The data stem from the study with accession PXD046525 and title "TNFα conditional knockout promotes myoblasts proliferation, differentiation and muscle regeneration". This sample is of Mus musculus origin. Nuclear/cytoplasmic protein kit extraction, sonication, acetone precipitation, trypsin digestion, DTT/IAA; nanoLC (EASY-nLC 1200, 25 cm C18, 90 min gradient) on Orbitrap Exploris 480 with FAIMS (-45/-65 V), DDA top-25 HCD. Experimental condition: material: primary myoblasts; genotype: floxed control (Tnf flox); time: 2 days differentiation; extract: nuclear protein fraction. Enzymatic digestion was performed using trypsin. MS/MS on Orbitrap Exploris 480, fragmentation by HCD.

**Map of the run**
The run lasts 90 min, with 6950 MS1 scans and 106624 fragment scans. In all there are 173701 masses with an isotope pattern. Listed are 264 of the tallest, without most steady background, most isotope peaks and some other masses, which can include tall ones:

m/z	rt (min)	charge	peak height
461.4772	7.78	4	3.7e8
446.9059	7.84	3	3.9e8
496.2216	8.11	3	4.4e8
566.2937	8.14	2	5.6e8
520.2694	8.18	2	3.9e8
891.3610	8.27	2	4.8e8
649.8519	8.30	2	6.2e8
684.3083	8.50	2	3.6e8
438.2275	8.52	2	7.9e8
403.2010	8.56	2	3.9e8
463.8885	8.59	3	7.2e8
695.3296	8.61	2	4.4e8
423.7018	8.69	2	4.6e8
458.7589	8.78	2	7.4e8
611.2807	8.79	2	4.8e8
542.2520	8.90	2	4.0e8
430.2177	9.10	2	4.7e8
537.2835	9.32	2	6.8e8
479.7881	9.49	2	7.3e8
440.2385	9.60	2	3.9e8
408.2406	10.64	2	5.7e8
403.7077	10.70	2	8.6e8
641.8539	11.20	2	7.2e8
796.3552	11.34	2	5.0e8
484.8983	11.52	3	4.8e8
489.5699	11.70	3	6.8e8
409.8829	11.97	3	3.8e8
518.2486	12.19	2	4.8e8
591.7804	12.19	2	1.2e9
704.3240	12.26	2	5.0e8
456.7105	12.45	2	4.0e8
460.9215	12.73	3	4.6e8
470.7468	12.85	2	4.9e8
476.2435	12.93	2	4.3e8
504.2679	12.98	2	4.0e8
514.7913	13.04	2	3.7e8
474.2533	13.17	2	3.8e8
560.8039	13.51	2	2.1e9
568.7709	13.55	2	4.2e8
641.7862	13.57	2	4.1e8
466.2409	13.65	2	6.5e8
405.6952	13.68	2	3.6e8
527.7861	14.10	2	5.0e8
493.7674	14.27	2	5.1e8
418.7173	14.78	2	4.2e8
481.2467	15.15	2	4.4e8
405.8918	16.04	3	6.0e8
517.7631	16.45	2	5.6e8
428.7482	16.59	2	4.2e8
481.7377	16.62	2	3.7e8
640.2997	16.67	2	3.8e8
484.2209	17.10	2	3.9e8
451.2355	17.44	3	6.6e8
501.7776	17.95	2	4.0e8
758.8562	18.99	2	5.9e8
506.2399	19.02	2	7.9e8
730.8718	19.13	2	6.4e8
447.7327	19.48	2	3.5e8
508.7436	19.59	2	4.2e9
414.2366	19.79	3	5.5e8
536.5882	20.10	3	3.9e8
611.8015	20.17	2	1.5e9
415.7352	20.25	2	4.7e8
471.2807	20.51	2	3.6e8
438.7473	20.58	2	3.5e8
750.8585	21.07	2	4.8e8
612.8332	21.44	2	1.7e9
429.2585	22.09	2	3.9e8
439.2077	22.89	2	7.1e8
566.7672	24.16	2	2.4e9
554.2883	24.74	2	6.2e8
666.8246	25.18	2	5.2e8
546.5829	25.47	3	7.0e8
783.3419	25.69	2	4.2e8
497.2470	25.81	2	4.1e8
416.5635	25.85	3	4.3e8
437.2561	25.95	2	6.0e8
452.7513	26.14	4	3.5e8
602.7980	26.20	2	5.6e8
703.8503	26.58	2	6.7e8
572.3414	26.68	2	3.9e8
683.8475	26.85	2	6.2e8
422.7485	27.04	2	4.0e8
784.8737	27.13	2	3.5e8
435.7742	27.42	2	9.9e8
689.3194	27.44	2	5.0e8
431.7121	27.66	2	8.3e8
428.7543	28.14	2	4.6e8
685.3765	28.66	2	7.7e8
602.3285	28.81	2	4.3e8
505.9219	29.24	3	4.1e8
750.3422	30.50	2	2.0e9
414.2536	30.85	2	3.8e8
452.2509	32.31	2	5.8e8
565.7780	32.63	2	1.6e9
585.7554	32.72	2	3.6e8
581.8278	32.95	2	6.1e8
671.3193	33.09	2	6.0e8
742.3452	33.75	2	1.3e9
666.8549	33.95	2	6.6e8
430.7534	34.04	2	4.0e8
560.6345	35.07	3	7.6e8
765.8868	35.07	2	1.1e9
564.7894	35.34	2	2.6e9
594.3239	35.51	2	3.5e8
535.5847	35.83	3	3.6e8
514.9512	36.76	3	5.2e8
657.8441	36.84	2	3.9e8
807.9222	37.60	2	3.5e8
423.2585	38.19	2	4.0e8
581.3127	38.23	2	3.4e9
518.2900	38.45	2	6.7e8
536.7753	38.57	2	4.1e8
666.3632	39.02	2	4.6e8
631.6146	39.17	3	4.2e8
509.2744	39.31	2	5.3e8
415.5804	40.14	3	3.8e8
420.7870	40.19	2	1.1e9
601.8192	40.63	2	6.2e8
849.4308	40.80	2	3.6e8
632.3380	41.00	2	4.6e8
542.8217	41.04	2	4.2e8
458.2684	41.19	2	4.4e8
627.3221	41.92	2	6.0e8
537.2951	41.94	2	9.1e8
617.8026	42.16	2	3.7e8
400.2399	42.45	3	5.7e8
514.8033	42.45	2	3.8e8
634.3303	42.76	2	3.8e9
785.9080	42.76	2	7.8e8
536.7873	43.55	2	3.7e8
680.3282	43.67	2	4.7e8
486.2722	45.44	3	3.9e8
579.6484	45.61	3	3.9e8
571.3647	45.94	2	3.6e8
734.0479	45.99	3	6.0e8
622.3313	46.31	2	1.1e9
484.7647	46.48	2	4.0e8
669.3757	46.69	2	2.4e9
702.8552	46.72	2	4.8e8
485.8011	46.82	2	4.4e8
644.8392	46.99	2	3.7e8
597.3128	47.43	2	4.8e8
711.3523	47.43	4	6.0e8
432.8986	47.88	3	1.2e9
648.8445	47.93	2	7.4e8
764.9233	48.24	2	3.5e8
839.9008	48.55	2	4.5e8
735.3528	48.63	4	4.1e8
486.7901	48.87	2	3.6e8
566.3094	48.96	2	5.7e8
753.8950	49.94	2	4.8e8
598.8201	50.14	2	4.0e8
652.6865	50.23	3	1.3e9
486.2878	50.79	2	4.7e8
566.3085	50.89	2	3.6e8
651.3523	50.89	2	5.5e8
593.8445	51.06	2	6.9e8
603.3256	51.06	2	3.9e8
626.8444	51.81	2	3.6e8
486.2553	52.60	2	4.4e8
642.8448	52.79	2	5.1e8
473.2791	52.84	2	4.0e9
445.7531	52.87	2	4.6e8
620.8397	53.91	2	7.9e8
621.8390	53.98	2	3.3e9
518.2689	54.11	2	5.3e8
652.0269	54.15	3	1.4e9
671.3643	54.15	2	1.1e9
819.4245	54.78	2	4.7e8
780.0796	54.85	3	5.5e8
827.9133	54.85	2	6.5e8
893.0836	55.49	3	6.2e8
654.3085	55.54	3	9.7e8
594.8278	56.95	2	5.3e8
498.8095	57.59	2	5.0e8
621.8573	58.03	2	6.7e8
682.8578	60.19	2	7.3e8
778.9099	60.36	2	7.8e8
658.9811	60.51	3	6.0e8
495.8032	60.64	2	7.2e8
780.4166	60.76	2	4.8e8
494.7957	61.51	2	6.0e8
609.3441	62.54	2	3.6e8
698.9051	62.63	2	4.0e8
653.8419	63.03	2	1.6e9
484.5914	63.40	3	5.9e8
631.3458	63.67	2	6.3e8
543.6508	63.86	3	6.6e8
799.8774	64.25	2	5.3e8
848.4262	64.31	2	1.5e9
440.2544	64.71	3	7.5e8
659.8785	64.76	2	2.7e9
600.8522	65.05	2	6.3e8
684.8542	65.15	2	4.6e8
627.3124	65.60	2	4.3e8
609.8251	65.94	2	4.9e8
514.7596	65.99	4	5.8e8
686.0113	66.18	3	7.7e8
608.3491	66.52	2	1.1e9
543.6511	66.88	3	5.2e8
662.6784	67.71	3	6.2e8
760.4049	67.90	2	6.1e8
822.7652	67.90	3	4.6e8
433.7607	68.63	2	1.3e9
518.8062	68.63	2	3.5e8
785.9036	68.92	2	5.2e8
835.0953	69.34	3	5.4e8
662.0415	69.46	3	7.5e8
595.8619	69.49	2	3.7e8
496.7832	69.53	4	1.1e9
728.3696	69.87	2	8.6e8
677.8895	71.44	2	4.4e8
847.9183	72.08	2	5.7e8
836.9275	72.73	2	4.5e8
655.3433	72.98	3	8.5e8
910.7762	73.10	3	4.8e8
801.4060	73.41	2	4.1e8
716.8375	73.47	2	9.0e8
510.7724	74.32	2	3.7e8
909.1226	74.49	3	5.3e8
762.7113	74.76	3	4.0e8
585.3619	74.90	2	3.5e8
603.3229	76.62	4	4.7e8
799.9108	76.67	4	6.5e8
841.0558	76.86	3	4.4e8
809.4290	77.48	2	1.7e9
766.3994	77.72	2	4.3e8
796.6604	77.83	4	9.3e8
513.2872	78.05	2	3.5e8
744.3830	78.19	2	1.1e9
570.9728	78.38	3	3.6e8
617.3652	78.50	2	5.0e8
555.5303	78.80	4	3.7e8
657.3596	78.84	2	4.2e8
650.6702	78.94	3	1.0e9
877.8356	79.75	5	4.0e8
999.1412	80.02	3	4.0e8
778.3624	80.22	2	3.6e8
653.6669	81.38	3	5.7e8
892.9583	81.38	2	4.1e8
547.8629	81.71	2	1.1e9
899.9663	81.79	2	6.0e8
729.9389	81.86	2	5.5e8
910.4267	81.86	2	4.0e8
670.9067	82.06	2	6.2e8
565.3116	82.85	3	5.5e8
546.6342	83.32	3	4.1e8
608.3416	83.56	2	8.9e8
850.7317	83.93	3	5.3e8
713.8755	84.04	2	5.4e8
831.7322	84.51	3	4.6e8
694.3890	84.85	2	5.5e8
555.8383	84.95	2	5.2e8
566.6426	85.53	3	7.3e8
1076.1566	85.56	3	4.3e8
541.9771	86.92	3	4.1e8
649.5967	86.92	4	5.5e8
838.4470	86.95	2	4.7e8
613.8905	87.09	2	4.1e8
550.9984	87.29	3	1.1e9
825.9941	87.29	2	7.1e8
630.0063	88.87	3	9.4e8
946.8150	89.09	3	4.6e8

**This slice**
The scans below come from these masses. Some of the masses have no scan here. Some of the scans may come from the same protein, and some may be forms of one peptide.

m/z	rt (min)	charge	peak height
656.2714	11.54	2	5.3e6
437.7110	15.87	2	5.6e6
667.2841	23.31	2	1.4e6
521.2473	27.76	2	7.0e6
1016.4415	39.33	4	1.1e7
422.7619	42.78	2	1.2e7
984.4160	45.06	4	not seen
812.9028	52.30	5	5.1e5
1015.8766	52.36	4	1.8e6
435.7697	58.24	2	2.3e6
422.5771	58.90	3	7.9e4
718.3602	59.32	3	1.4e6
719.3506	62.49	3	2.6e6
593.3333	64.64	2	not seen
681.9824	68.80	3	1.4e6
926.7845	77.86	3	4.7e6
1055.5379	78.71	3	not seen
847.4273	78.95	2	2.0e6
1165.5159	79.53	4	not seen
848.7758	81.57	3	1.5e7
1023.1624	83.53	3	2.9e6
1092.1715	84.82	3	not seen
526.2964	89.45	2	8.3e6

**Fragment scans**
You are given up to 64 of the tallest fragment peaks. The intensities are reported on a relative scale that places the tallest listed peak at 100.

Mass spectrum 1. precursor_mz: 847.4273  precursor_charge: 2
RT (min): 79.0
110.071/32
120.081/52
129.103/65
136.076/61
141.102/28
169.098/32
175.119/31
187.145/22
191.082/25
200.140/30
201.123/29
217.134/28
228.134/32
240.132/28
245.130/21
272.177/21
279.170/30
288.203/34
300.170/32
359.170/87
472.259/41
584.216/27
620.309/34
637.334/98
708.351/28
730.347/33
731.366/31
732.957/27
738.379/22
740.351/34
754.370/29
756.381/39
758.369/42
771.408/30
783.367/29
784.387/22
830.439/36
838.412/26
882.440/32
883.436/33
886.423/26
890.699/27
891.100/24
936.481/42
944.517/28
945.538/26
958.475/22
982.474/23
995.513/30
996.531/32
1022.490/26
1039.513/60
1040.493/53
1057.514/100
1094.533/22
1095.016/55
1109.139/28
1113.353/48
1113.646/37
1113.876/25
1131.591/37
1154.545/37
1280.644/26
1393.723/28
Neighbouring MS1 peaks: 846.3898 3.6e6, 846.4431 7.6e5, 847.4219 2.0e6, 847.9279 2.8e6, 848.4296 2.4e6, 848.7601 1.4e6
Proposed sequence: QKVEGSEPTTPFNLF (prob. 85%)
From: Nucleolin (Ncl, P09405)
Labelled peaks: b10 (1057.514) | y5 (637.334) | internal PFN (359.170) | b10-H2O (1039.513) | b10-NH3 (1040.493) | immonium F (120.081) | y8 (936.481) | b7 (758.369) | internal PFNL (472.259) | b14-NH3^2 (756.381) | y5-NH3 (620.309) | b7-H2O (740.351) | y2 (279.170) | b13^2 (708.351) | b2-NH3 (240.132) | prec-H2O^2 (838.412) | y6 (738.379)

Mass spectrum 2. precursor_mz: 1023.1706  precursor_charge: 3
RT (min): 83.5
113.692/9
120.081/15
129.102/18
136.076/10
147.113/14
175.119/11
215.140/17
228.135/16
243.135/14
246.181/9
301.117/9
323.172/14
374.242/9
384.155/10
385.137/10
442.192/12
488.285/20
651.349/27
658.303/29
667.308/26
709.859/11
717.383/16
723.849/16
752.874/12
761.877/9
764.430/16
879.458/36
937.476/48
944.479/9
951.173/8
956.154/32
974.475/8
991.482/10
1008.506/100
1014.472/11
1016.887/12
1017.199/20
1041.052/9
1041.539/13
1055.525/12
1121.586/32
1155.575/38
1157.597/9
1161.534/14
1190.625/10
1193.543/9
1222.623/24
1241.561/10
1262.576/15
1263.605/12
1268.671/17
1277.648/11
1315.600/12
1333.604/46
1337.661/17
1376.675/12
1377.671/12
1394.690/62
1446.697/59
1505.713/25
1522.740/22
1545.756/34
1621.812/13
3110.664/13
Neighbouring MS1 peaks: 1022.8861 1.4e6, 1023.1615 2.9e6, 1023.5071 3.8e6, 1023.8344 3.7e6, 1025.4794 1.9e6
Proposed sequence: LEQEFTEHFTAIVQGDTLEDIYNQVK (prob. 99%)
From: Disks large homolog 1 (Dlg1, Q811D0)
Labelled peaks: y8 (1008.506) | y12 (1394.690) | b12 (1446.697) | b11 (1333.604) | y7 (879.458) | b13 (1545.756) | y9 (1121.586) | b11-H2O^2 (658.303) | y5 (651.349) | b11^2 (667.308) | y13-NH3 (1505.713) | y10 (1222.623) | y13 (1522.740) | y4 (488.285) | y1-H2O (129.102) | a2 (215.140) | y11 (1337.661) | b12^2 (723.849) | y6 (764.430) | internal VQ (228.135) | b10 (1262.576) | immonium F (120.081) | b2 (243.135) | y1 (147.113) | b9 (1161.534) | y14 (1621.812) | y12-NH3 (1377.671) | b11-H2O (1315.600) | y13-H2O^2 (752.874) | y12-H2O (1376.675) | b8 (1014.472) | immonium Y (136.076) | y8-NH3 (991.482) | y13^2 (761.877) | y2 (246.181) | y3 (374.242) | internal QGD (301.117)

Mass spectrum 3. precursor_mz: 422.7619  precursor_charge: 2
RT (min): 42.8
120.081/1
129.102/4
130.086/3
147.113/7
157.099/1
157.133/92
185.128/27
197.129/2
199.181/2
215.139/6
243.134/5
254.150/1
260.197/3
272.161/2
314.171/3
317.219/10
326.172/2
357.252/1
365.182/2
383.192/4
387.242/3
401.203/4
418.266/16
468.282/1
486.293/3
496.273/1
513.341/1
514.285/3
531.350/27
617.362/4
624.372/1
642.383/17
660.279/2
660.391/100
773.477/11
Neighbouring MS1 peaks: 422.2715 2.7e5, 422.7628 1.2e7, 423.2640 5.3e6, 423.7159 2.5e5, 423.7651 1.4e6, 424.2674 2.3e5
Proposed sequence: ALELTGLK (prob. 99%)
From: Nucleolin (Ncl, P09405)
Labelled peaks: y6 (660.391) | a2 (157.133) | y5 (531.350) | b2 (185.128) | y6-H2O (642.383) | y4 (418.266) | y7 (773.477) | y3 (317.219) | y1 (147.113) | internal LT (215.139) | internal LE (243.134) | internal ELTG (401.203) | y1-H2O (129.102) | b3 (314.171) | y2 (260.197) | y7^2 (387.242) | y1-NH3 (130.086) | internal LTG (272.161) | internal LT-H2O (197.129) | y5-H2O (513.341) | internal LTG-H2O (254.150)

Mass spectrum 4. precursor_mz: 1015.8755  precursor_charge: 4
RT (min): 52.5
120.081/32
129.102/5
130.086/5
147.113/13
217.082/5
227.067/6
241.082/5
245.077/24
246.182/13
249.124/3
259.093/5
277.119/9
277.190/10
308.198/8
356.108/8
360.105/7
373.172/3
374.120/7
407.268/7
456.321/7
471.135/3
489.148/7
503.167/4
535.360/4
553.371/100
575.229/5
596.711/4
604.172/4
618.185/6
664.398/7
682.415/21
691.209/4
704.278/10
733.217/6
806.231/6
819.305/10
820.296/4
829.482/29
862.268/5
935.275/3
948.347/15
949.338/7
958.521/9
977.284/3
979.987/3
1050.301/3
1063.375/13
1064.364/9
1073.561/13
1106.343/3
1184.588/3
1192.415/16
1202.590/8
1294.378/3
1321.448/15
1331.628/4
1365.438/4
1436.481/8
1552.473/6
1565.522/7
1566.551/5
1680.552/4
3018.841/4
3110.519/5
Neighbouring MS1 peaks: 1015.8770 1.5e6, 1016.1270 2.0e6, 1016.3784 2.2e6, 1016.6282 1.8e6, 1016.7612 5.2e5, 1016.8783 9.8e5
Proposed sequence: KEDSDEDEDEEDEDDSDEDEDDEEEDEFEPPIVK (prob. 99%)
From: Nucleolin (Ncl, P09405)
Labelled peaks: y5 (553.371) | immonium F (120.081) | y7 (829.482) | internal ED (245.077) | y6 (682.415) | b10 (1192.415) | b8 (948.347) | b11 (1321.448) | y9 (1073.561) | b9 (1063.375) | y1 (147.113) | y2 (246.182) | y5^2 (277.190) | b7 (819.305) | b6 (704.278) | y8 (958.521) | internal EF (277.119) | internal EDE-H2O (356.108) | b12 (1436.481) | internal PPI (308.198) | y10 (1202.590) | internal EDE (374.120) | internal DEDE (489.148) | internal PPIV (407.268) | internal DED (360.105) | y4 (456.321) | b13 (1565.522) | y6-H2O (664.398) | internal ED-H2O (227.067) | internal ED-CO (217.082) | b5 (575.229) | y1-NH3 (130.086) | internal EE (259.093) | internal EE-H2O (241.082) | y1-H2O (129.102) | b14 (1680.552) | y11 (1331.628) | b23^2 (1365.438) | b10^2 (596.711) | internal EF-CO (249.124) | y10-H2O (1184.588) | b3 (373.172)

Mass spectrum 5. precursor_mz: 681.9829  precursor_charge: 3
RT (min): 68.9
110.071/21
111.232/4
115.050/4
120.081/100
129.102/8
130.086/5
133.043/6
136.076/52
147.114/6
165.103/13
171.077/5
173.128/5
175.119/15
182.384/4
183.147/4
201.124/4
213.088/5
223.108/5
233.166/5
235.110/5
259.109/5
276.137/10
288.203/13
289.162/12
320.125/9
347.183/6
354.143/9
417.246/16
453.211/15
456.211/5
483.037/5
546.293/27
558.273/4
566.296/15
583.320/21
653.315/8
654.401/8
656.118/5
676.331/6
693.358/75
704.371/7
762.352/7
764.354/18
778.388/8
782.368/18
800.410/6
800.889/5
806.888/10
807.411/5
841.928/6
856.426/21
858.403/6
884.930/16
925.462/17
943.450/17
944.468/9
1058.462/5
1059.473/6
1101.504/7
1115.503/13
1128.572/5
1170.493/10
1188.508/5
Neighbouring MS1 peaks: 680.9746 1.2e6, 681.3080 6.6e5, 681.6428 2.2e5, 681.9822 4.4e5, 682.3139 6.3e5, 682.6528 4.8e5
Proposed sequence: SEHVLSEFGDSYFEELR (prob. 99%)
From: Rho guanine nucleotide exchange factor 25 (Arhgef25, Q9CWR0)
Labelled peaks: immonium F (120.081) | y5 (693.358) | immonium Y (136.076) | y4 (546.293) | y6 (856.426) | immonium H (110.071) | b7 (782.368) | b7-H2O (764.354) | y7 (943.450) | y3 (417.246) | b5 (566.296) | b4 (453.211) | y1 (175.119) | y2 (288.203) | y9 (1115.503) | b11-H2O (1170.493) | b3 (354.143) | internal FGD (320.125) | b6 (653.315) | b10 (1101.504) | y5-NH3 (676.331) | y5^2 (347.183) | y8 isotope (1059.473) | internal LS-CO (173.128) | b11 (1188.508) | b8-H2O^2 (456.211) | y8 (1058.462) | internal LS (201.124)

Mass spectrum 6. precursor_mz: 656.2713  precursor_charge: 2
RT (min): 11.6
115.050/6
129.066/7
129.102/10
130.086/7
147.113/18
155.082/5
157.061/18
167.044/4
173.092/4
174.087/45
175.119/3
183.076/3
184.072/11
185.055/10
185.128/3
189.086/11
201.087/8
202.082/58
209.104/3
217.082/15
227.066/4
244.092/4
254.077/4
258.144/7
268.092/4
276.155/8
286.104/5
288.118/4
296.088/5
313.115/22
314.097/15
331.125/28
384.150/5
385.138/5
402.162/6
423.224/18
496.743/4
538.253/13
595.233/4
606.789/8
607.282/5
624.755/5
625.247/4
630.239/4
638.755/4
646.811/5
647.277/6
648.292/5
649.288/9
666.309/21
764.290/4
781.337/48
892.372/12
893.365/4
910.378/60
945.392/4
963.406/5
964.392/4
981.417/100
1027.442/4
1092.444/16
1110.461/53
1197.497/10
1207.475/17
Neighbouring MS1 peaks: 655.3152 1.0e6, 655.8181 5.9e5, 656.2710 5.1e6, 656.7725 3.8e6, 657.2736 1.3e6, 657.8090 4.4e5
Proposed sequence: NSEAEDQDFEK (prob. 99%)
From: Elongin-A (Eloa, Q8CB77)
Labelled peaks: y8 (981.417) | y7 (910.378) | b2 (202.082) | y9 (1110.461) | y6 (781.337) | a2 (174.087) | b3 (331.125) | b3-H2O (313.115) | y5 (666.309) | y3 (423.224) | y1 (147.113) | y9-H2O (1092.444) | b3-NH3 (314.097) | internal SE (217.082) | y4 (538.253) | y7-H2O (892.372) | internal SE-CO (189.086) | b2-H2O (184.072) | b2-NH3 (185.055) | y10 (1197.497) | y1-H2O (129.102) | y5-NH3 (649.288) | y2 (276.155) | internal EA (201.087) | y1-NH3 (130.086) | y2-H2O (258.144) | b4 (402.162) | b4-H2O (384.150) | b4-NH3 (385.138) | y8-H2O (963.406) | internal SEA (288.118) | internal DQ (244.092) | internal EA-CO (173.092) | y8-NH3 (964.392) | internal EA-H2O (183.076)

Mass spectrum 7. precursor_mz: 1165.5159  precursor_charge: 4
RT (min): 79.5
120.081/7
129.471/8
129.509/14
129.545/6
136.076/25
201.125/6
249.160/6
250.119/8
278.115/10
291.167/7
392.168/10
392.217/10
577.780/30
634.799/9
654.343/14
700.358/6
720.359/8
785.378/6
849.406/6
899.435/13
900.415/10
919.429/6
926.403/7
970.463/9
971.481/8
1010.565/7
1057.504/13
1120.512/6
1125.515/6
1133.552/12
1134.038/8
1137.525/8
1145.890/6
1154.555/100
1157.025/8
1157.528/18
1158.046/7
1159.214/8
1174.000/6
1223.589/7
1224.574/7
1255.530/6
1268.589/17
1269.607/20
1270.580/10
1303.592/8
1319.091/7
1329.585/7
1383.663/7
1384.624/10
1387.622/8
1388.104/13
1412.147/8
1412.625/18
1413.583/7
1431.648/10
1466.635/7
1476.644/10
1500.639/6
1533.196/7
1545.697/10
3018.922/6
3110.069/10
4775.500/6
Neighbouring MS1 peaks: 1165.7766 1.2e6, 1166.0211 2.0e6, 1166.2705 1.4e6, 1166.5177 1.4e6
Proposed sequence: LYDINTFQC(cam)FVSC(cam)NPQDQHTDAIC(cam)SVNYNPSANMYVTGSK (prob. 90%)
From: Cleavage stimulation factor subunit 1 (Cstf1, Q99LC2)
Labelled peaks: y11 (1154.555) | y11^2 (577.780) | immonium Y (136.076) | y12 (1268.589) | y6 (654.343) | y8 (899.435) | y10 (1057.504) | y4 (392.217) | internal NY (278.115) | b23^2 (1384.624) | y14 (1545.697) | y13 (1431.648) | y23-NH3^2 (1270.580) | y12^2 (634.799) | y9 (970.463) | internal NY-CO (250.119) | b9-H2O (1137.525) | b6 (720.359) | b11-H2O (1383.663) | immonium F (120.081) | y3 (291.167) | a2 (249.160) | b7-H2O (849.406) | y7 (785.378) | internal VT (201.125)

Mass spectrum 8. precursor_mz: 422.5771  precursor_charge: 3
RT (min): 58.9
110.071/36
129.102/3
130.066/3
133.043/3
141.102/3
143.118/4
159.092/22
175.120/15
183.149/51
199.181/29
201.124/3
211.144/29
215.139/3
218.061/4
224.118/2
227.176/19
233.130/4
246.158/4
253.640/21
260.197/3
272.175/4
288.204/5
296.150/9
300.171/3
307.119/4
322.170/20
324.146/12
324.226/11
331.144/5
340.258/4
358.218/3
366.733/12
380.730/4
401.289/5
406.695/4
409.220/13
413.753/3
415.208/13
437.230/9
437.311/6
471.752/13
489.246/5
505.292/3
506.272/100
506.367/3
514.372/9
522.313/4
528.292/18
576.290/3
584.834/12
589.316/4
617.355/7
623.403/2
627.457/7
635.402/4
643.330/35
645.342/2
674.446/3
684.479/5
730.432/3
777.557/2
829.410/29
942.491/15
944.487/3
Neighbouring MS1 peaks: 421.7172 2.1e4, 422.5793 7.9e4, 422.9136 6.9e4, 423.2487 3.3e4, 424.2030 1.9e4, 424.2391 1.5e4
Proposed sequence: PLILWHPYAR (prob. 99%)
From: Protein Niban 2 (Niban2, Q8R1F1)
Labelled peaks: y4 (506.272) | a2 (183.149) | immonium H (110.071) | y5 (643.330) | y6 (829.410) | b2 (211.144) | internal LI-CO (199.181) | immonium W (159.092) | y4^2 (253.640) | y5^2 (322.170) | internal LI (227.176) | y8^2 (528.292) | y7 (942.491) | y1 (175.120) | y3 (409.220) | y7^2 (471.752) | y6^2 (415.208) | y9^2 (584.834) | internal WH (324.146) | b3 (324.226) | internal WH-CO (296.150) | internal LWH (437.230) | b4 (437.311) | y4-NH3 (489.246) | y2 (246.158) | internal LIL (340.258) | b6^2 (380.730) | y6-NH3^2 (406.695) | internal LW-CO (272.175) | internal LW (300.171)

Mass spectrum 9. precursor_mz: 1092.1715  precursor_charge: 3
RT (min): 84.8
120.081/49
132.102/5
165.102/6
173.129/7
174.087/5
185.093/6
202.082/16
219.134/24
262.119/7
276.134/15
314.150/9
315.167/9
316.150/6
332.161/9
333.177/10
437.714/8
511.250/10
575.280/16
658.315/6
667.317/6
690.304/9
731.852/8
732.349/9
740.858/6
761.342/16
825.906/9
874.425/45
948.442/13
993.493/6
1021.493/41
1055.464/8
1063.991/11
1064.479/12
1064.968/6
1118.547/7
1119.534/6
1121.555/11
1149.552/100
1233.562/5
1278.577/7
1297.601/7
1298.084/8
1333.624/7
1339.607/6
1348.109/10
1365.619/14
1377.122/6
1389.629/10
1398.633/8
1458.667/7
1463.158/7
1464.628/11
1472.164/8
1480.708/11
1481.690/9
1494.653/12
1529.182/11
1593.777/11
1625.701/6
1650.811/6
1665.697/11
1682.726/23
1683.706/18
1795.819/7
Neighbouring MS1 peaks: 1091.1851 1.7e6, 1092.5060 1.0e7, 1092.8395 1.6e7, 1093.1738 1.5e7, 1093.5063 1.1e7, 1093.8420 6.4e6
Proposed sequence: unassigned

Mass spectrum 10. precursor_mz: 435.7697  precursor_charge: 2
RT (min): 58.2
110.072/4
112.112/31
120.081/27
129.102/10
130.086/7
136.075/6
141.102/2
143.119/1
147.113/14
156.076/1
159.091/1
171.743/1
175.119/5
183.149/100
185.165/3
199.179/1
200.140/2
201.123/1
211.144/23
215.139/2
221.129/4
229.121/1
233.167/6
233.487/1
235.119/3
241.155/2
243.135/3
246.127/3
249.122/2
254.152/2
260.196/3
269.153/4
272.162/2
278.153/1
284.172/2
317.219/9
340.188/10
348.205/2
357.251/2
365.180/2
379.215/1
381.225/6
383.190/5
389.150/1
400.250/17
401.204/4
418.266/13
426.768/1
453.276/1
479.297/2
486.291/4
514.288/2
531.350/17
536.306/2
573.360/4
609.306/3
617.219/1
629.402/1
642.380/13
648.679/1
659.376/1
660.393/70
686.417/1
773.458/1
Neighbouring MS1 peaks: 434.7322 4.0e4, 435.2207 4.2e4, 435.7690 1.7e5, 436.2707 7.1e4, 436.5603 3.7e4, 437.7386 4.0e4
Relative to scan 3, the neutral mass is about 26.02 Da heavier. Shared peaks include scan 3's y1, y2, y3, y4, y5 and y6. Moved by the same mass: scan 3's b2 to 211.144, b3 to 340.188.
Proposed sequence: (+26)-ALELTGLK (prob. 70%)
From: Nucleolin (Ncl, P09405), if the peptide is right
Labelled peaks: a2 (183.149) | y6 (660.393) | b2 (211.144) | y5 (531.350) | y1 (147.113) | y4 (418.266) | y6-H2O (642.380) | b3 (340.188) | y1-H2O (129.102) | y3 (317.219) | y1-NH3 (130.086) | internal ELTG (401.204) | y2 (260.196) | internal LE (243.135) | internal LTG (272.162) | b5-H2O (536.306) | internal LT (215.139) | internal LTG-H2O (254.152) | y4-NH3^2 (201.123) | b4 (453.276) | prec-H2O^2 (426.768)

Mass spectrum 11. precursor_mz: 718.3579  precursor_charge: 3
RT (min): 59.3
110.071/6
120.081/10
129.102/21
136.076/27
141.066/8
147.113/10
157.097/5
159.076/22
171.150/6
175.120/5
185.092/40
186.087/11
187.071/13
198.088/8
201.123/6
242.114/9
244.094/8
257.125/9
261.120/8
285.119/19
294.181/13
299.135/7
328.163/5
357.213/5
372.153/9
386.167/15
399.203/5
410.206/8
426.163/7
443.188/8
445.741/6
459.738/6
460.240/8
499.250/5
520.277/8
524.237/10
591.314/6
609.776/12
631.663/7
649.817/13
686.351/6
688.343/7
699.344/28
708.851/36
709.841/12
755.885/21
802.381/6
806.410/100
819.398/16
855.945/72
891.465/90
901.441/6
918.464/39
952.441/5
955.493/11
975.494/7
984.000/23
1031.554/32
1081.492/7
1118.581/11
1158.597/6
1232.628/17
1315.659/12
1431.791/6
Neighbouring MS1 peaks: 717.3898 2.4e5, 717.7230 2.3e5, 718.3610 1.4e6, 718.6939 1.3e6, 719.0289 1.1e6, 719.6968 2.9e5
Proposed sequence: N(deam)AGQAVTIVAQYRPEEYSR (prob. 95%)
From: Disks large homolog 1 (Dlg1, Q811D0)
Labelled peaks: y13^2 (806.410) | y15^2 (891.465) | y14^2 (855.945) | y11^2 (699.344) | immonium Y (136.076) | y17^2 (984.000) | a2 (159.076) | y12^2 (755.885) | y10^2 (649.817) | b2 (187.071) | internal GQ (186.087) | y16^2 (955.493) | b6-H2O (524.237) | internal AGQ (257.125) | b4 (372.153) | b5 (443.188) | b3 (244.094) | y17-NH3^2 (975.494) | y8-H2O (1081.492) | b5-NH3 (426.163) | internal VT (201.123) | internal AGQA (328.163) | y1 (175.120)

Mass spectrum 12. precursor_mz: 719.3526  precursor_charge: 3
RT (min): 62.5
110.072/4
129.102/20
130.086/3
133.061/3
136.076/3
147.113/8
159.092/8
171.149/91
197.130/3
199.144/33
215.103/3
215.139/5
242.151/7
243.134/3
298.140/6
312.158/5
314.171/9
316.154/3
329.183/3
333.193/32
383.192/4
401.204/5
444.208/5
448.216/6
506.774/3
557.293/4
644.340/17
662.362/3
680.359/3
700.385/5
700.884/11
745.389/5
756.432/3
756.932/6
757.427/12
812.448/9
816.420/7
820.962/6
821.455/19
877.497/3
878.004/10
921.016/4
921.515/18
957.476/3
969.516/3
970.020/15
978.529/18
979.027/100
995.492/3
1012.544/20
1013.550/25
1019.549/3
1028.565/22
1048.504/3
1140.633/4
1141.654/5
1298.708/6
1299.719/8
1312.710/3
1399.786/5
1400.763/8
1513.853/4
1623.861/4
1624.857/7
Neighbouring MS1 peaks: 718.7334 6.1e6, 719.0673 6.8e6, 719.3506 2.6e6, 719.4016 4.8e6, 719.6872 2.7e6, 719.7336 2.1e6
Proposed sequence: IEEC(cam)NHVLIEETDQLWK (prob. 90%)
From: Elongin-A (Eloa, Q8CB77)
Labelled peaks: y2 (333.193) | y1-H2O (129.102) | immonium W (159.092) | y1 (147.113) | a2 (215.139) | immonium H (110.072) | y1-NH3 (130.086) | y8 (1048.504) | b2 (243.134)
Apparently also in the isolation window: VVDSLQLTGTKPVATPVDWK (3+), giving b2 (199.144) | b3 (314.171) | b4 (401.204) | y5 (644.340) | y6 (745.389) | y9 (1012.544) | y12 (1298.708)

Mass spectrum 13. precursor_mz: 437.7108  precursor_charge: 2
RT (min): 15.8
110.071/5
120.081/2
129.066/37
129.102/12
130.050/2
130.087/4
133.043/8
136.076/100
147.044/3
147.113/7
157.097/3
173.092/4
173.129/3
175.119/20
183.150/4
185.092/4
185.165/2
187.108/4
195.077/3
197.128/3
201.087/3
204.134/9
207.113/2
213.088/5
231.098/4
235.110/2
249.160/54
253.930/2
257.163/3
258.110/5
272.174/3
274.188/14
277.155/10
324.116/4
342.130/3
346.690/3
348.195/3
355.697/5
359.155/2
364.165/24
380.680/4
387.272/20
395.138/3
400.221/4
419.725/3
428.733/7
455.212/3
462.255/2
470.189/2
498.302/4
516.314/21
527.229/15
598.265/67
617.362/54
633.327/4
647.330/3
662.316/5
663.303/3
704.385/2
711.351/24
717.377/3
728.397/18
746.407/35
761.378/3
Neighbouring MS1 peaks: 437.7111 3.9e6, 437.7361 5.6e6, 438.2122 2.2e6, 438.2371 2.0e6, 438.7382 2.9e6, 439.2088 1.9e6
Proposed sequence: YLAYC(cam)GK (prob. 99%)
From: Growth arrest-specific protein 1 (Gas1, Q01721)
Labelled peaks: immonium Y (136.076) | y5 (598.265) | a2 (249.160) | y3 (364.165) | y6 (711.351) | y4 (527.229) | y1-H2O (129.102) | b2 (277.155) | y2 (204.134) | immonium C(cam) (133.043) | y1 (147.113) | y1-NH3 (130.087) | y2-NH3 (187.108) | internal AYC(cam) (395.138) | b3 (348.195) | internal AY-CO (207.113) | internal AY (235.110)
Apparently also in the isolation window: GAETELVR (2+), giving b2 (129.066) | y1 (175.119) | b3 (258.110) | y2 (274.188) | b4 (359.155) | y3 (387.272) | y4 (516.314) | y5 (617.362) | y6 (746.407)

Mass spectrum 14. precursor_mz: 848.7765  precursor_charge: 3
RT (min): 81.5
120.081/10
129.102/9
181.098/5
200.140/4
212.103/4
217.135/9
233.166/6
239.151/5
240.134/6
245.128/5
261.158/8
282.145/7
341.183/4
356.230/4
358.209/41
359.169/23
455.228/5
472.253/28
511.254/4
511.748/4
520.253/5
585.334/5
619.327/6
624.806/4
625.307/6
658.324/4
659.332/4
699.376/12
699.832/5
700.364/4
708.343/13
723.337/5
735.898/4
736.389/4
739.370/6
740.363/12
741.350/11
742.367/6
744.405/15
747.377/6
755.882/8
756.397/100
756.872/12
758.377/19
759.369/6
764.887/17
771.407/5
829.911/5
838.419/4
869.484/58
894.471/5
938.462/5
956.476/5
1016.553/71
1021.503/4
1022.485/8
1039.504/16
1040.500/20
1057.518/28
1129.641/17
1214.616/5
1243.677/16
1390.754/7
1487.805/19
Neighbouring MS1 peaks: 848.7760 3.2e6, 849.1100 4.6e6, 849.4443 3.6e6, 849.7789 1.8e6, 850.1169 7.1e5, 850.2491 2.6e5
Against scan 1, the neutral mass is about 850.47 Da heavier. Shared peaks include scan 1's b7, b10 and b13^2. Moved by the same mass: scan 1's y2 to 1129.641 (y10 here), y5 to 1487.805 (y13 here).
Proposed sequence: QKVEGSEPTTPFNLFIGNLNPNK (prob. 99%)
From: Nucleolin (Ncl, P09405)
Labelled peaks: y7 (756.397) | y9 (1016.553) | y8 (869.484) | y3 (358.209) | y4 (472.253) | b10 (1057.518) | internal PFN (359.169) | b10-NH3 (1040.500) | b7 (758.377) | y13 (1487.805) | y10 (1129.641) | b14^2 (764.887) | y11 (1243.677) | b10-H2O (1039.504) | y13^2 (744.405) | b13^2 (708.343) | y6 (699.376) | b7-H2O (740.363) | b7-NH3 (741.350) | b2-H2O^2 (120.081) | internal PF-CO (217.135) | y1-H2O (129.102) | b14-H2O^2 (755.882) | y2 (261.158) | y12 (1390.754) | y7-NH3 (739.370) | internal PFNLF (619.327) | b2-NH3 (240.134) | b13-NH3^2 (699.832) | b15-NH3^2 (829.911) | b10-H2O^2 (520.253) | internal PF (245.128) | b9-H2O (938.462) | b2-H2O (239.151) | b9 (956.476) | y4-NH3 (455.228) | y5 (585.334) | b3 (356.230) | b15^2 (838.419) | internal NP (212.103) | y3-NH3 (341.183) | internal PTTPFN (658.324) | y13-NH3^2 (735.898) | y19-H2O^2 (1021.503)

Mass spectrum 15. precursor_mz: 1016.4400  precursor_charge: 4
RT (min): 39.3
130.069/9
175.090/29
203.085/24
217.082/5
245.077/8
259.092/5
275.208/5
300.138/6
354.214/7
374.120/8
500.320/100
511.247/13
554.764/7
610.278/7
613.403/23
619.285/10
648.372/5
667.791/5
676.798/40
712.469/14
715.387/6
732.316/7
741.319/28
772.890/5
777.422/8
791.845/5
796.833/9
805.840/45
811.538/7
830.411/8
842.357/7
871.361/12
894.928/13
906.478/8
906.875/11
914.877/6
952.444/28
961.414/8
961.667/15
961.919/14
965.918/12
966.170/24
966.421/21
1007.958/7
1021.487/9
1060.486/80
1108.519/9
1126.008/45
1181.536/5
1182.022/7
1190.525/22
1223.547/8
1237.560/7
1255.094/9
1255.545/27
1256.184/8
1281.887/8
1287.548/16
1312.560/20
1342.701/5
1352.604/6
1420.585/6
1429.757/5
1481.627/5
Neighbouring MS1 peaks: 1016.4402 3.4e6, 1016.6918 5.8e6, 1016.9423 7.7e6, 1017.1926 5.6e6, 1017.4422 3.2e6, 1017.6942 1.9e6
Proposed sequence: MAPPPKEVEEDSEDEEMSEDEDDSSGEEEVVIPQKK (prob. 99%)
From: Nucleolin (Ncl, P09405)
Labelled peaks: y4 (500.320) | y19^2 (1060.486) | y20^2 (1126.008) | a2 (175.090) | y17^2 (952.444) | b2 (203.085) | y34^4 isotope (966.170) | y5 (613.403) | y21^2 (1190.525) | y34^4 2nd isotope (966.421) | y23^2 (1312.560) | y34^3 (1287.548) | y6 (712.469) | y16^2 (894.928) | y34^4 (965.918) | b16^2 (906.875) | b10 (1108.519) | internal ED (245.077) | y15^2 (830.411) | internal EED (374.120) | b11 (1223.547) | b10^2 (554.764) | internal PQK (354.214) | b15^2 (842.357) | y18-H2O^2 (1007.958) | y21-NH3^2 (1182.022) | y7 (811.538) | b3 (300.138) | y13^2 (715.387) | y25^2 (1420.585) | y14^2 (772.890) | internal EE (259.092) | y13 (1429.757) | internal PPPKEV (648.372) | y2 (275.208) | internal SE (217.082) | y12 (1342.701) | y21-H2O^2 (1181.536)

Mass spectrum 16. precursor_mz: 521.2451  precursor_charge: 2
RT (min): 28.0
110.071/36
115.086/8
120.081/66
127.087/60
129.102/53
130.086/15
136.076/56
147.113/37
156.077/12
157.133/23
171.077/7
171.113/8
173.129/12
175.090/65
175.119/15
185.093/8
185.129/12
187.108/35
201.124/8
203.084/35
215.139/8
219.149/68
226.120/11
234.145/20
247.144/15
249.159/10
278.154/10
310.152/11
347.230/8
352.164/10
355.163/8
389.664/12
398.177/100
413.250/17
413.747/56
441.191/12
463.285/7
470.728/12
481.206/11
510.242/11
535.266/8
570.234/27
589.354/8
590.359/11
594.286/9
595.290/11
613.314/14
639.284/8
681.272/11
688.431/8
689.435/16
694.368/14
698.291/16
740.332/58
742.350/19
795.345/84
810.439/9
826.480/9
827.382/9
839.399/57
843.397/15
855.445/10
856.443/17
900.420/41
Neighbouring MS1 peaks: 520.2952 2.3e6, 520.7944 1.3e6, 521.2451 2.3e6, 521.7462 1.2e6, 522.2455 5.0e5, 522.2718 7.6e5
Proposed sequence: AMVTETMMK (prob. 99%)
From: Protein bicaudal D homolog 2 (Bicd2, Q921C5)
Labelled peaks: a2 (175.090) | y6 (740.332) | y7 (839.399) | y1-H2O (129.102) | y1 (147.113) | b2 (203.084) | y1-NH3 (130.086) | y4 (510.242) | y2 (278.154) | y5 (639.284)

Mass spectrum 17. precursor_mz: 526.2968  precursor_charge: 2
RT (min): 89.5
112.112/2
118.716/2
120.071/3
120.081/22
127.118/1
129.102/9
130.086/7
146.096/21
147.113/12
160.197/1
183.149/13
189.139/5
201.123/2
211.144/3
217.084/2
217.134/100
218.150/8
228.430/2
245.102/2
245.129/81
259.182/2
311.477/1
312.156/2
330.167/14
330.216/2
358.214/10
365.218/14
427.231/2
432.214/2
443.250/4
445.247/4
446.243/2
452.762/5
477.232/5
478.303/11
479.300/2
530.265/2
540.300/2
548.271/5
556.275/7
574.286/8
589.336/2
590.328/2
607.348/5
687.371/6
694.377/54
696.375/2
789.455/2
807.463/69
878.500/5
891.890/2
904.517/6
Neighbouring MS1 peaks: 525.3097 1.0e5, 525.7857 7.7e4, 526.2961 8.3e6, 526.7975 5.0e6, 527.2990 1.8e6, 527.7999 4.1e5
Proposed sequence: (+26)-FAISELFAK (prob. 85%)
From: Nucleolin (Ncl, P09405)
Labelled peaks: a2 (217.134) | b2 (245.129) | y7 (807.463) | y6 (694.377) | immonium F (120.081) | a1 (146.096) | y3 (365.218) | internal ISE (330.167) | y1 (147.113) | y4 (478.303) | b3 (358.214) | y1-H2O (129.102) | y2 (218.150) | b5 (574.286) | b5-H2O (556.275) | y1-NH3 (130.086) | b6 (687.371) | y5 (607.348) | internal SELF (477.232) | y8 (878.500) | internal ISEL (443.250) | b4 (445.247) | a3 (330.216) | internal ISE-H2O (312.156) | y5-H2O (589.336) | b4-H2O (427.231) | internal SE (217.084) | y2-NH3 (201.123) | y7-H2O (789.455)

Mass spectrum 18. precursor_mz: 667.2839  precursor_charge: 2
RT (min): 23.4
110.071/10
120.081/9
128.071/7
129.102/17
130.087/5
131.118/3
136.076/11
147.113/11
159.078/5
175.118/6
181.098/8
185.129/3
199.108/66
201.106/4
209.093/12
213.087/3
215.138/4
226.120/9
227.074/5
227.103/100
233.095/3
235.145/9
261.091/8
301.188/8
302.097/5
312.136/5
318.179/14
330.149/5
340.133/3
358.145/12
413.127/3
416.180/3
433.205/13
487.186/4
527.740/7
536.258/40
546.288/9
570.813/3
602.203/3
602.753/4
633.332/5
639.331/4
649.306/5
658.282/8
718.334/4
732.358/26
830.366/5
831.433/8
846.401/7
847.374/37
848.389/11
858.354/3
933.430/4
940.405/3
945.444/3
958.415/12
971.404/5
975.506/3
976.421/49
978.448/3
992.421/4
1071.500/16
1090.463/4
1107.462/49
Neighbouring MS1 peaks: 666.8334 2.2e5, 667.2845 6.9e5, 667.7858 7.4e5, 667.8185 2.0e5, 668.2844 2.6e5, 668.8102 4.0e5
Proposed sequence: (+26)-EAMEDGEIDGNK (prob. 80%)
From: Nucleolin (Ncl, P09405), if the peptide is right
Labelled peaks: b2 (227.103) | a2 (199.108) | y9 (976.421) | y10 (1107.462) | y8 (847.374) | y7 (732.358) | y1-H2O (129.102) | y3 (318.179) | y4 (433.205) | b2-H2O (209.093) | b3 (358.145) | y9-H2O (958.415) | y1 (147.113) | y5 (546.288) | internal ME (261.091) | prec-H2O^2 (658.282) | a1 (128.071) | a3 (330.149) | y1-NH3 (130.087) | internal EDG (302.097) | b4 (487.186) | b3-H2O (340.133) | y4-NH3 (416.180) | internal ME-CO (233.095)

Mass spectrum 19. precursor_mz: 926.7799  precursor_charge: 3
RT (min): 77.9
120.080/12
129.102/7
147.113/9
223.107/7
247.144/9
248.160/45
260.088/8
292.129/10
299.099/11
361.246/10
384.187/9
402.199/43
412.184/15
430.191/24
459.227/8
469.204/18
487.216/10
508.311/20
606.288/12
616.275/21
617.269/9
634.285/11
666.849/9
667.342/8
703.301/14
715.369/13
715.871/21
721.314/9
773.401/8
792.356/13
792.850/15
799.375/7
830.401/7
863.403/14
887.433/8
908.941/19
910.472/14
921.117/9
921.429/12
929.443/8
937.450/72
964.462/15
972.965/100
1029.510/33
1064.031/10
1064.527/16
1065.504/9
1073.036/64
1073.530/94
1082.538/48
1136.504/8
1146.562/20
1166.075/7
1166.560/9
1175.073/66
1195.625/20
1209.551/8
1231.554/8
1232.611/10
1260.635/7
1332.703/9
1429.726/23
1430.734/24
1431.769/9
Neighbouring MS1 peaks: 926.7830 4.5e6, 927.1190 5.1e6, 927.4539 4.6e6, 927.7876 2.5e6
Proposed sequence: GN(deam)SGLGFSIAGGTDNPHIGDDSSIFITK (prob. 95%)
From: Disks large homolog 1 (Dlg1, Q811D0)
Labelled peaks: y19^2 (972.965) | y21^2 isotope (1073.530) | y18^2 (937.450) | y23^2 (1175.073) | y21^2 (1073.036) | y10 (1082.538) | y2 (248.160) | a5 (402.199) | y20^2 (1029.510) | y13 isotope (1430.734) | b5 (430.191) | y13 (1429.726) | y13^2 isotope (715.871) | b7-H2O (616.275) | y11 (1195.625) | y22^2 (1146.562) | y4 (508.311) | y17^2 (908.941) | b6-H2O (469.204) | y10-H2O (1064.527) | b17^2 isotope (792.850) | b5-H2O (412.184) | y19-NH3^2 (964.462) | b8-H2O (703.301) | y13^2 (715.369) | b17^2 (792.356) | immonium F (120.080) | a7 (606.288) | b7 (634.285) | b4-H2O (299.099) | b6 (487.216) | y3 (361.246) | y21-H2O^2 (1064.031) | internal GFS (292.129) | prec-NH3^3 (921.117) | y1 (147.113) | y12^2 (666.849) | y10-NH3 (1065.504) | y23-NH3^2 (1166.560) | b8 (721.314) | b25^2 (1209.551) | b3 (260.088) | b10-H2O (887.433) | y23-H2O^2 (1166.075) | y1-H2O (129.102)

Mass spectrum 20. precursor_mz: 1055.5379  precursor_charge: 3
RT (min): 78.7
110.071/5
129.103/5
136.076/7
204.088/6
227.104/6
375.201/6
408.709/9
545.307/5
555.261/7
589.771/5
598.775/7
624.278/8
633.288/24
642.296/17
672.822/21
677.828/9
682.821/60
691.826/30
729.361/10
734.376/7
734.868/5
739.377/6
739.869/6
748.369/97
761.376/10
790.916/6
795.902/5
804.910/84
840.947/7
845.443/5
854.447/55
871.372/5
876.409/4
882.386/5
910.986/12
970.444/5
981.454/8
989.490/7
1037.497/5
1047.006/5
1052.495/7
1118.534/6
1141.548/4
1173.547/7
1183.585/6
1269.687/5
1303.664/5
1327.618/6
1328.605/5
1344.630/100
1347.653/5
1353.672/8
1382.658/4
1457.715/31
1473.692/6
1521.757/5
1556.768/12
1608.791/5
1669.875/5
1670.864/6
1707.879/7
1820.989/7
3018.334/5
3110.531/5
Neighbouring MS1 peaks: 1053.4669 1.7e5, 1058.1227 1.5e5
Proposed sequence: HYASHTGGAVGASSVLLVLPEELDSEAVNNK (prob. 99%)
From: Serine beta-lactamase-like protein LACTB, mitochondrial (Lactb, Q9EP89)
Labelled peaks: y12 (1344.630) | b16^2 (748.369) | b17^2 (804.910) | b15-H2O^2 (682.821) | b18^2 (854.447) | y13 (1457.715) | b15^2 (691.826) | b14-H2O^2 (633.288) | y12^2 (672.822) | b14^2 (642.296) | y14 (1556.768) | b19^2 (910.986) | y7 (761.376) | y13^2 (729.361) | b10 (981.454) | immonium Y (136.076) | b12^2 (555.261) | b13^2 (598.775) | y9 (989.490) | b19 (1820.989) | b18 (1707.879) | y12-NH3 (1327.618) | y3 (375.201) | internal PE (227.104) | y10 (1118.534) | b18-H2O^2 (845.443) | b9 (882.386) | b13-H2O^2 (589.771) | immonium H (110.071) | y1-H2O (129.103) | y5 (545.307) | b17-H2O^2 (795.902) | y15 (1669.875) | y8 (876.409) | b15 (1382.658)

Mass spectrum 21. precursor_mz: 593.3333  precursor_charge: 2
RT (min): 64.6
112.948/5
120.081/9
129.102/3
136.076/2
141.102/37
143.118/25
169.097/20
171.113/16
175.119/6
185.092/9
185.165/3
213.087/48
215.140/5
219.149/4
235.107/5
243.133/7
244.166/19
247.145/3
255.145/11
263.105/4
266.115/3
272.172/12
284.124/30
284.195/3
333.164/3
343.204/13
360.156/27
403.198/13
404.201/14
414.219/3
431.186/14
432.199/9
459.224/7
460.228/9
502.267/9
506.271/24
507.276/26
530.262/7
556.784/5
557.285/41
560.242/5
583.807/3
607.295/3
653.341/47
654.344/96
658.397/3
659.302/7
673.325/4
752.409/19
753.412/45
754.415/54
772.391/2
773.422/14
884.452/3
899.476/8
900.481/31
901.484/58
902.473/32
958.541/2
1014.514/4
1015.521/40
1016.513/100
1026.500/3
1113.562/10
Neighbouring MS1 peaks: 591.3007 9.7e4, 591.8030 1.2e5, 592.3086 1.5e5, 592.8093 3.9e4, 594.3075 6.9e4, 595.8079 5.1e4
Proposed sequence: AVIEDMLAVPK (prob. 90%)
From: Growth arrest-specific protein 1 (Gas1, Q01721)
Labelled peaks: y8 (902.473) | a2 (143.118) | y2 (244.166) | b2 (171.113) | y7 (773.422) | b6 (659.302) | y1-H2O (129.102) | y6 (658.397) | y8-H2O (884.452) | b3 (284.195) | b7 (772.391)
Apparently also in the isolation window: APDFVFYAPR (2+), giving b2 (169.097) | y1 (175.119) | y2 (272.172) | b3 (284.124) | y4 (506.271) | b5 (530.262) | y5 (653.341) | y6 (752.409) | y7 (899.476)

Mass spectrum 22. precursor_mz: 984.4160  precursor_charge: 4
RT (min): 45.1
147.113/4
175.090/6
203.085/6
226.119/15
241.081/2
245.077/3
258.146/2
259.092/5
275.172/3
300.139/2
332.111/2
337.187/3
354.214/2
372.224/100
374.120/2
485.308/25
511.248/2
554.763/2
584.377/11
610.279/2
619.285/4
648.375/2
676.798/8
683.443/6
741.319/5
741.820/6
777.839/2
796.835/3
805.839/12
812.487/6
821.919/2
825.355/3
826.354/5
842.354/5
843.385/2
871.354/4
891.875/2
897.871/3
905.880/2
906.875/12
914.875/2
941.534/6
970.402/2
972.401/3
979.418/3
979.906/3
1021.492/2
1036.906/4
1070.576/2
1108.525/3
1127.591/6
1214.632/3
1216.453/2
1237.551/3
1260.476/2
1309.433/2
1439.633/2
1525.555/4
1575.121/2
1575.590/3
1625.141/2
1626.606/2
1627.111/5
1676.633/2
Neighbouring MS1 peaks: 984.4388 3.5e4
Compared with scan 15, this peptide measures about 128.10 Da lighter. The peaks in common include scan 15's b2, b3, b10, b10^2, b15^2 and b16^2. Moved by the same mass: that scan's y2 to 147.113 (y1 here), y4 to 372.224 (y3 here), y5 to 485.308 (y4 here), y6 to 584.377 (y5 here), y7 to 683.443 (y6 here).
Proposed sequence: MAPPPKEVEEDSEDEEMSEDEDDSSGEEEVVIPQK (prob. 99%)
From: Nucleolin (Ncl, P09405)
Labelled peaks: y3 (372.224) | y4 (485.308) | internal PQ (226.119) | b16^2 (906.875) | y5 (584.377) | y7 (812.487) | y10 (1127.591) | a2 (175.090) | y8 (941.534) | y6 (683.443) | b2 (203.085) | b29^2 isotope (1627.111) | b15^2 (842.354) | internal EE (259.092) | y1 (147.113) | y11 (1214.632) | b10 (1108.525) | y2 (275.172) | b17^2 (972.401) | b16-H2O^2 (897.871) | internal ED (245.077) | prec-H2O^4 (979.906) | internal PPPKEV (648.375) | b3 (300.139) | y2-NH3 (258.146) | y3-H2O (354.214) | b14^2 (777.839) | internal EED (374.120) | internal EDS (332.111) | y9 (1070.576) | b10^2 (554.763) | internal EE-H2O (241.081) | b13 (1439.633) | b29^2 (1626.606)

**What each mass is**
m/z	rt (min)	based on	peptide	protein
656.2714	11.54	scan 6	NSEAEDQDFEK	Eloa
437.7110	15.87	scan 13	YLAYC(cam)GK	Gas1
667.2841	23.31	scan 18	(+26)-EAMEDGEIDGNK (uncertain)	Ncl, if the peptide is right
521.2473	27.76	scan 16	AMVTETMMK	Bicd2
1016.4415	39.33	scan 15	MAPPPKEVEEDSEDEEMSEDEDDSSGEEEVVIPQKK	Ncl
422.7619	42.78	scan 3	ALELTGLK	Ncl
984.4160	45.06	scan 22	MAPPPKEVEEDSEDEEMSEDEDDSSGEEEVVIPQK	Ncl
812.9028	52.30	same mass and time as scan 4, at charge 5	KEDSDEDEDEEDEDDSDEDEDDEEEDEFEPPIVK	Ncl
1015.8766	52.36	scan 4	KEDSDEDEDEEDEDDSDEDEDDEEEDEFEPPIVK	Ncl
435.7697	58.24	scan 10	(+26)-ALELTGLK (uncertain)	Ncl, if the peptide is right
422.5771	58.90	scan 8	PLILWHPYAR	Niban2
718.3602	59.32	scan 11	N(deam)AGQAVTIVAQYRPEEYSR	Dlg1
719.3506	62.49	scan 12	IEEC(cam)NHVLIEETDQLWK	Eloa
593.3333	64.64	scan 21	AVIEDMLAVPK	Gas1
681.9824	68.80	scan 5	SEHVLSEFGDSYFEELR	Arhgef25
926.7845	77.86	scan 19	GN(deam)SGLGFSIAGGTDNPHIGDDSSIFITK	Dlg1
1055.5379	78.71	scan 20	HYASHTGGAVGASSVLLVLPEELDSEAVNNK	Lactb
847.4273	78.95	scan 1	QKVEGSEPTTPFNLF	Ncl
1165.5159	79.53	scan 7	LYDINTFQC(cam)FVSC(cam)NPQDQHTDAIC(cam)SVNYNPSANMYVTGSK	Cstf1
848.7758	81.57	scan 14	QKVEGSEPTTPFNLFIGNLNPNK	Ncl
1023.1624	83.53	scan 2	LEQEFTEHFTAIVQGDTLEDIYNQVK	Dlg1
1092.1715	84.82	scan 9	no label	-
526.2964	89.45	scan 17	(+26)-FAISELFAK	Ncl

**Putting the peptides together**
- Scans 1, 3, 4, 14, 15, 17 and 22: 7 peptides of Nucleolin (Ncl, P09405). These scans cover residues 17-52, 142-175, 298-320, 327-335 and 365-372 of its 707 residues. Scans 10 and 18 may belong here too.
- Scans 2, 11 and 19: 3 peptides of Disks large homolog 1 (Dlg1, Q811D0). These scans cover residues 230-257, 534-552 and 861-886 of its 905 residues.
- Scans 6 and 12: 2 peptides of Elongin-A (Eloa, Q8CB77). These scans cover residues 81-91 and 591-607 of its 773 residues.
- Scans 13 and 21: 2 peptides of Growth arrest-specific protein 1 (Gas1, Q01721). These scans cover residues 182-188 and 201-211 of its 343 residues.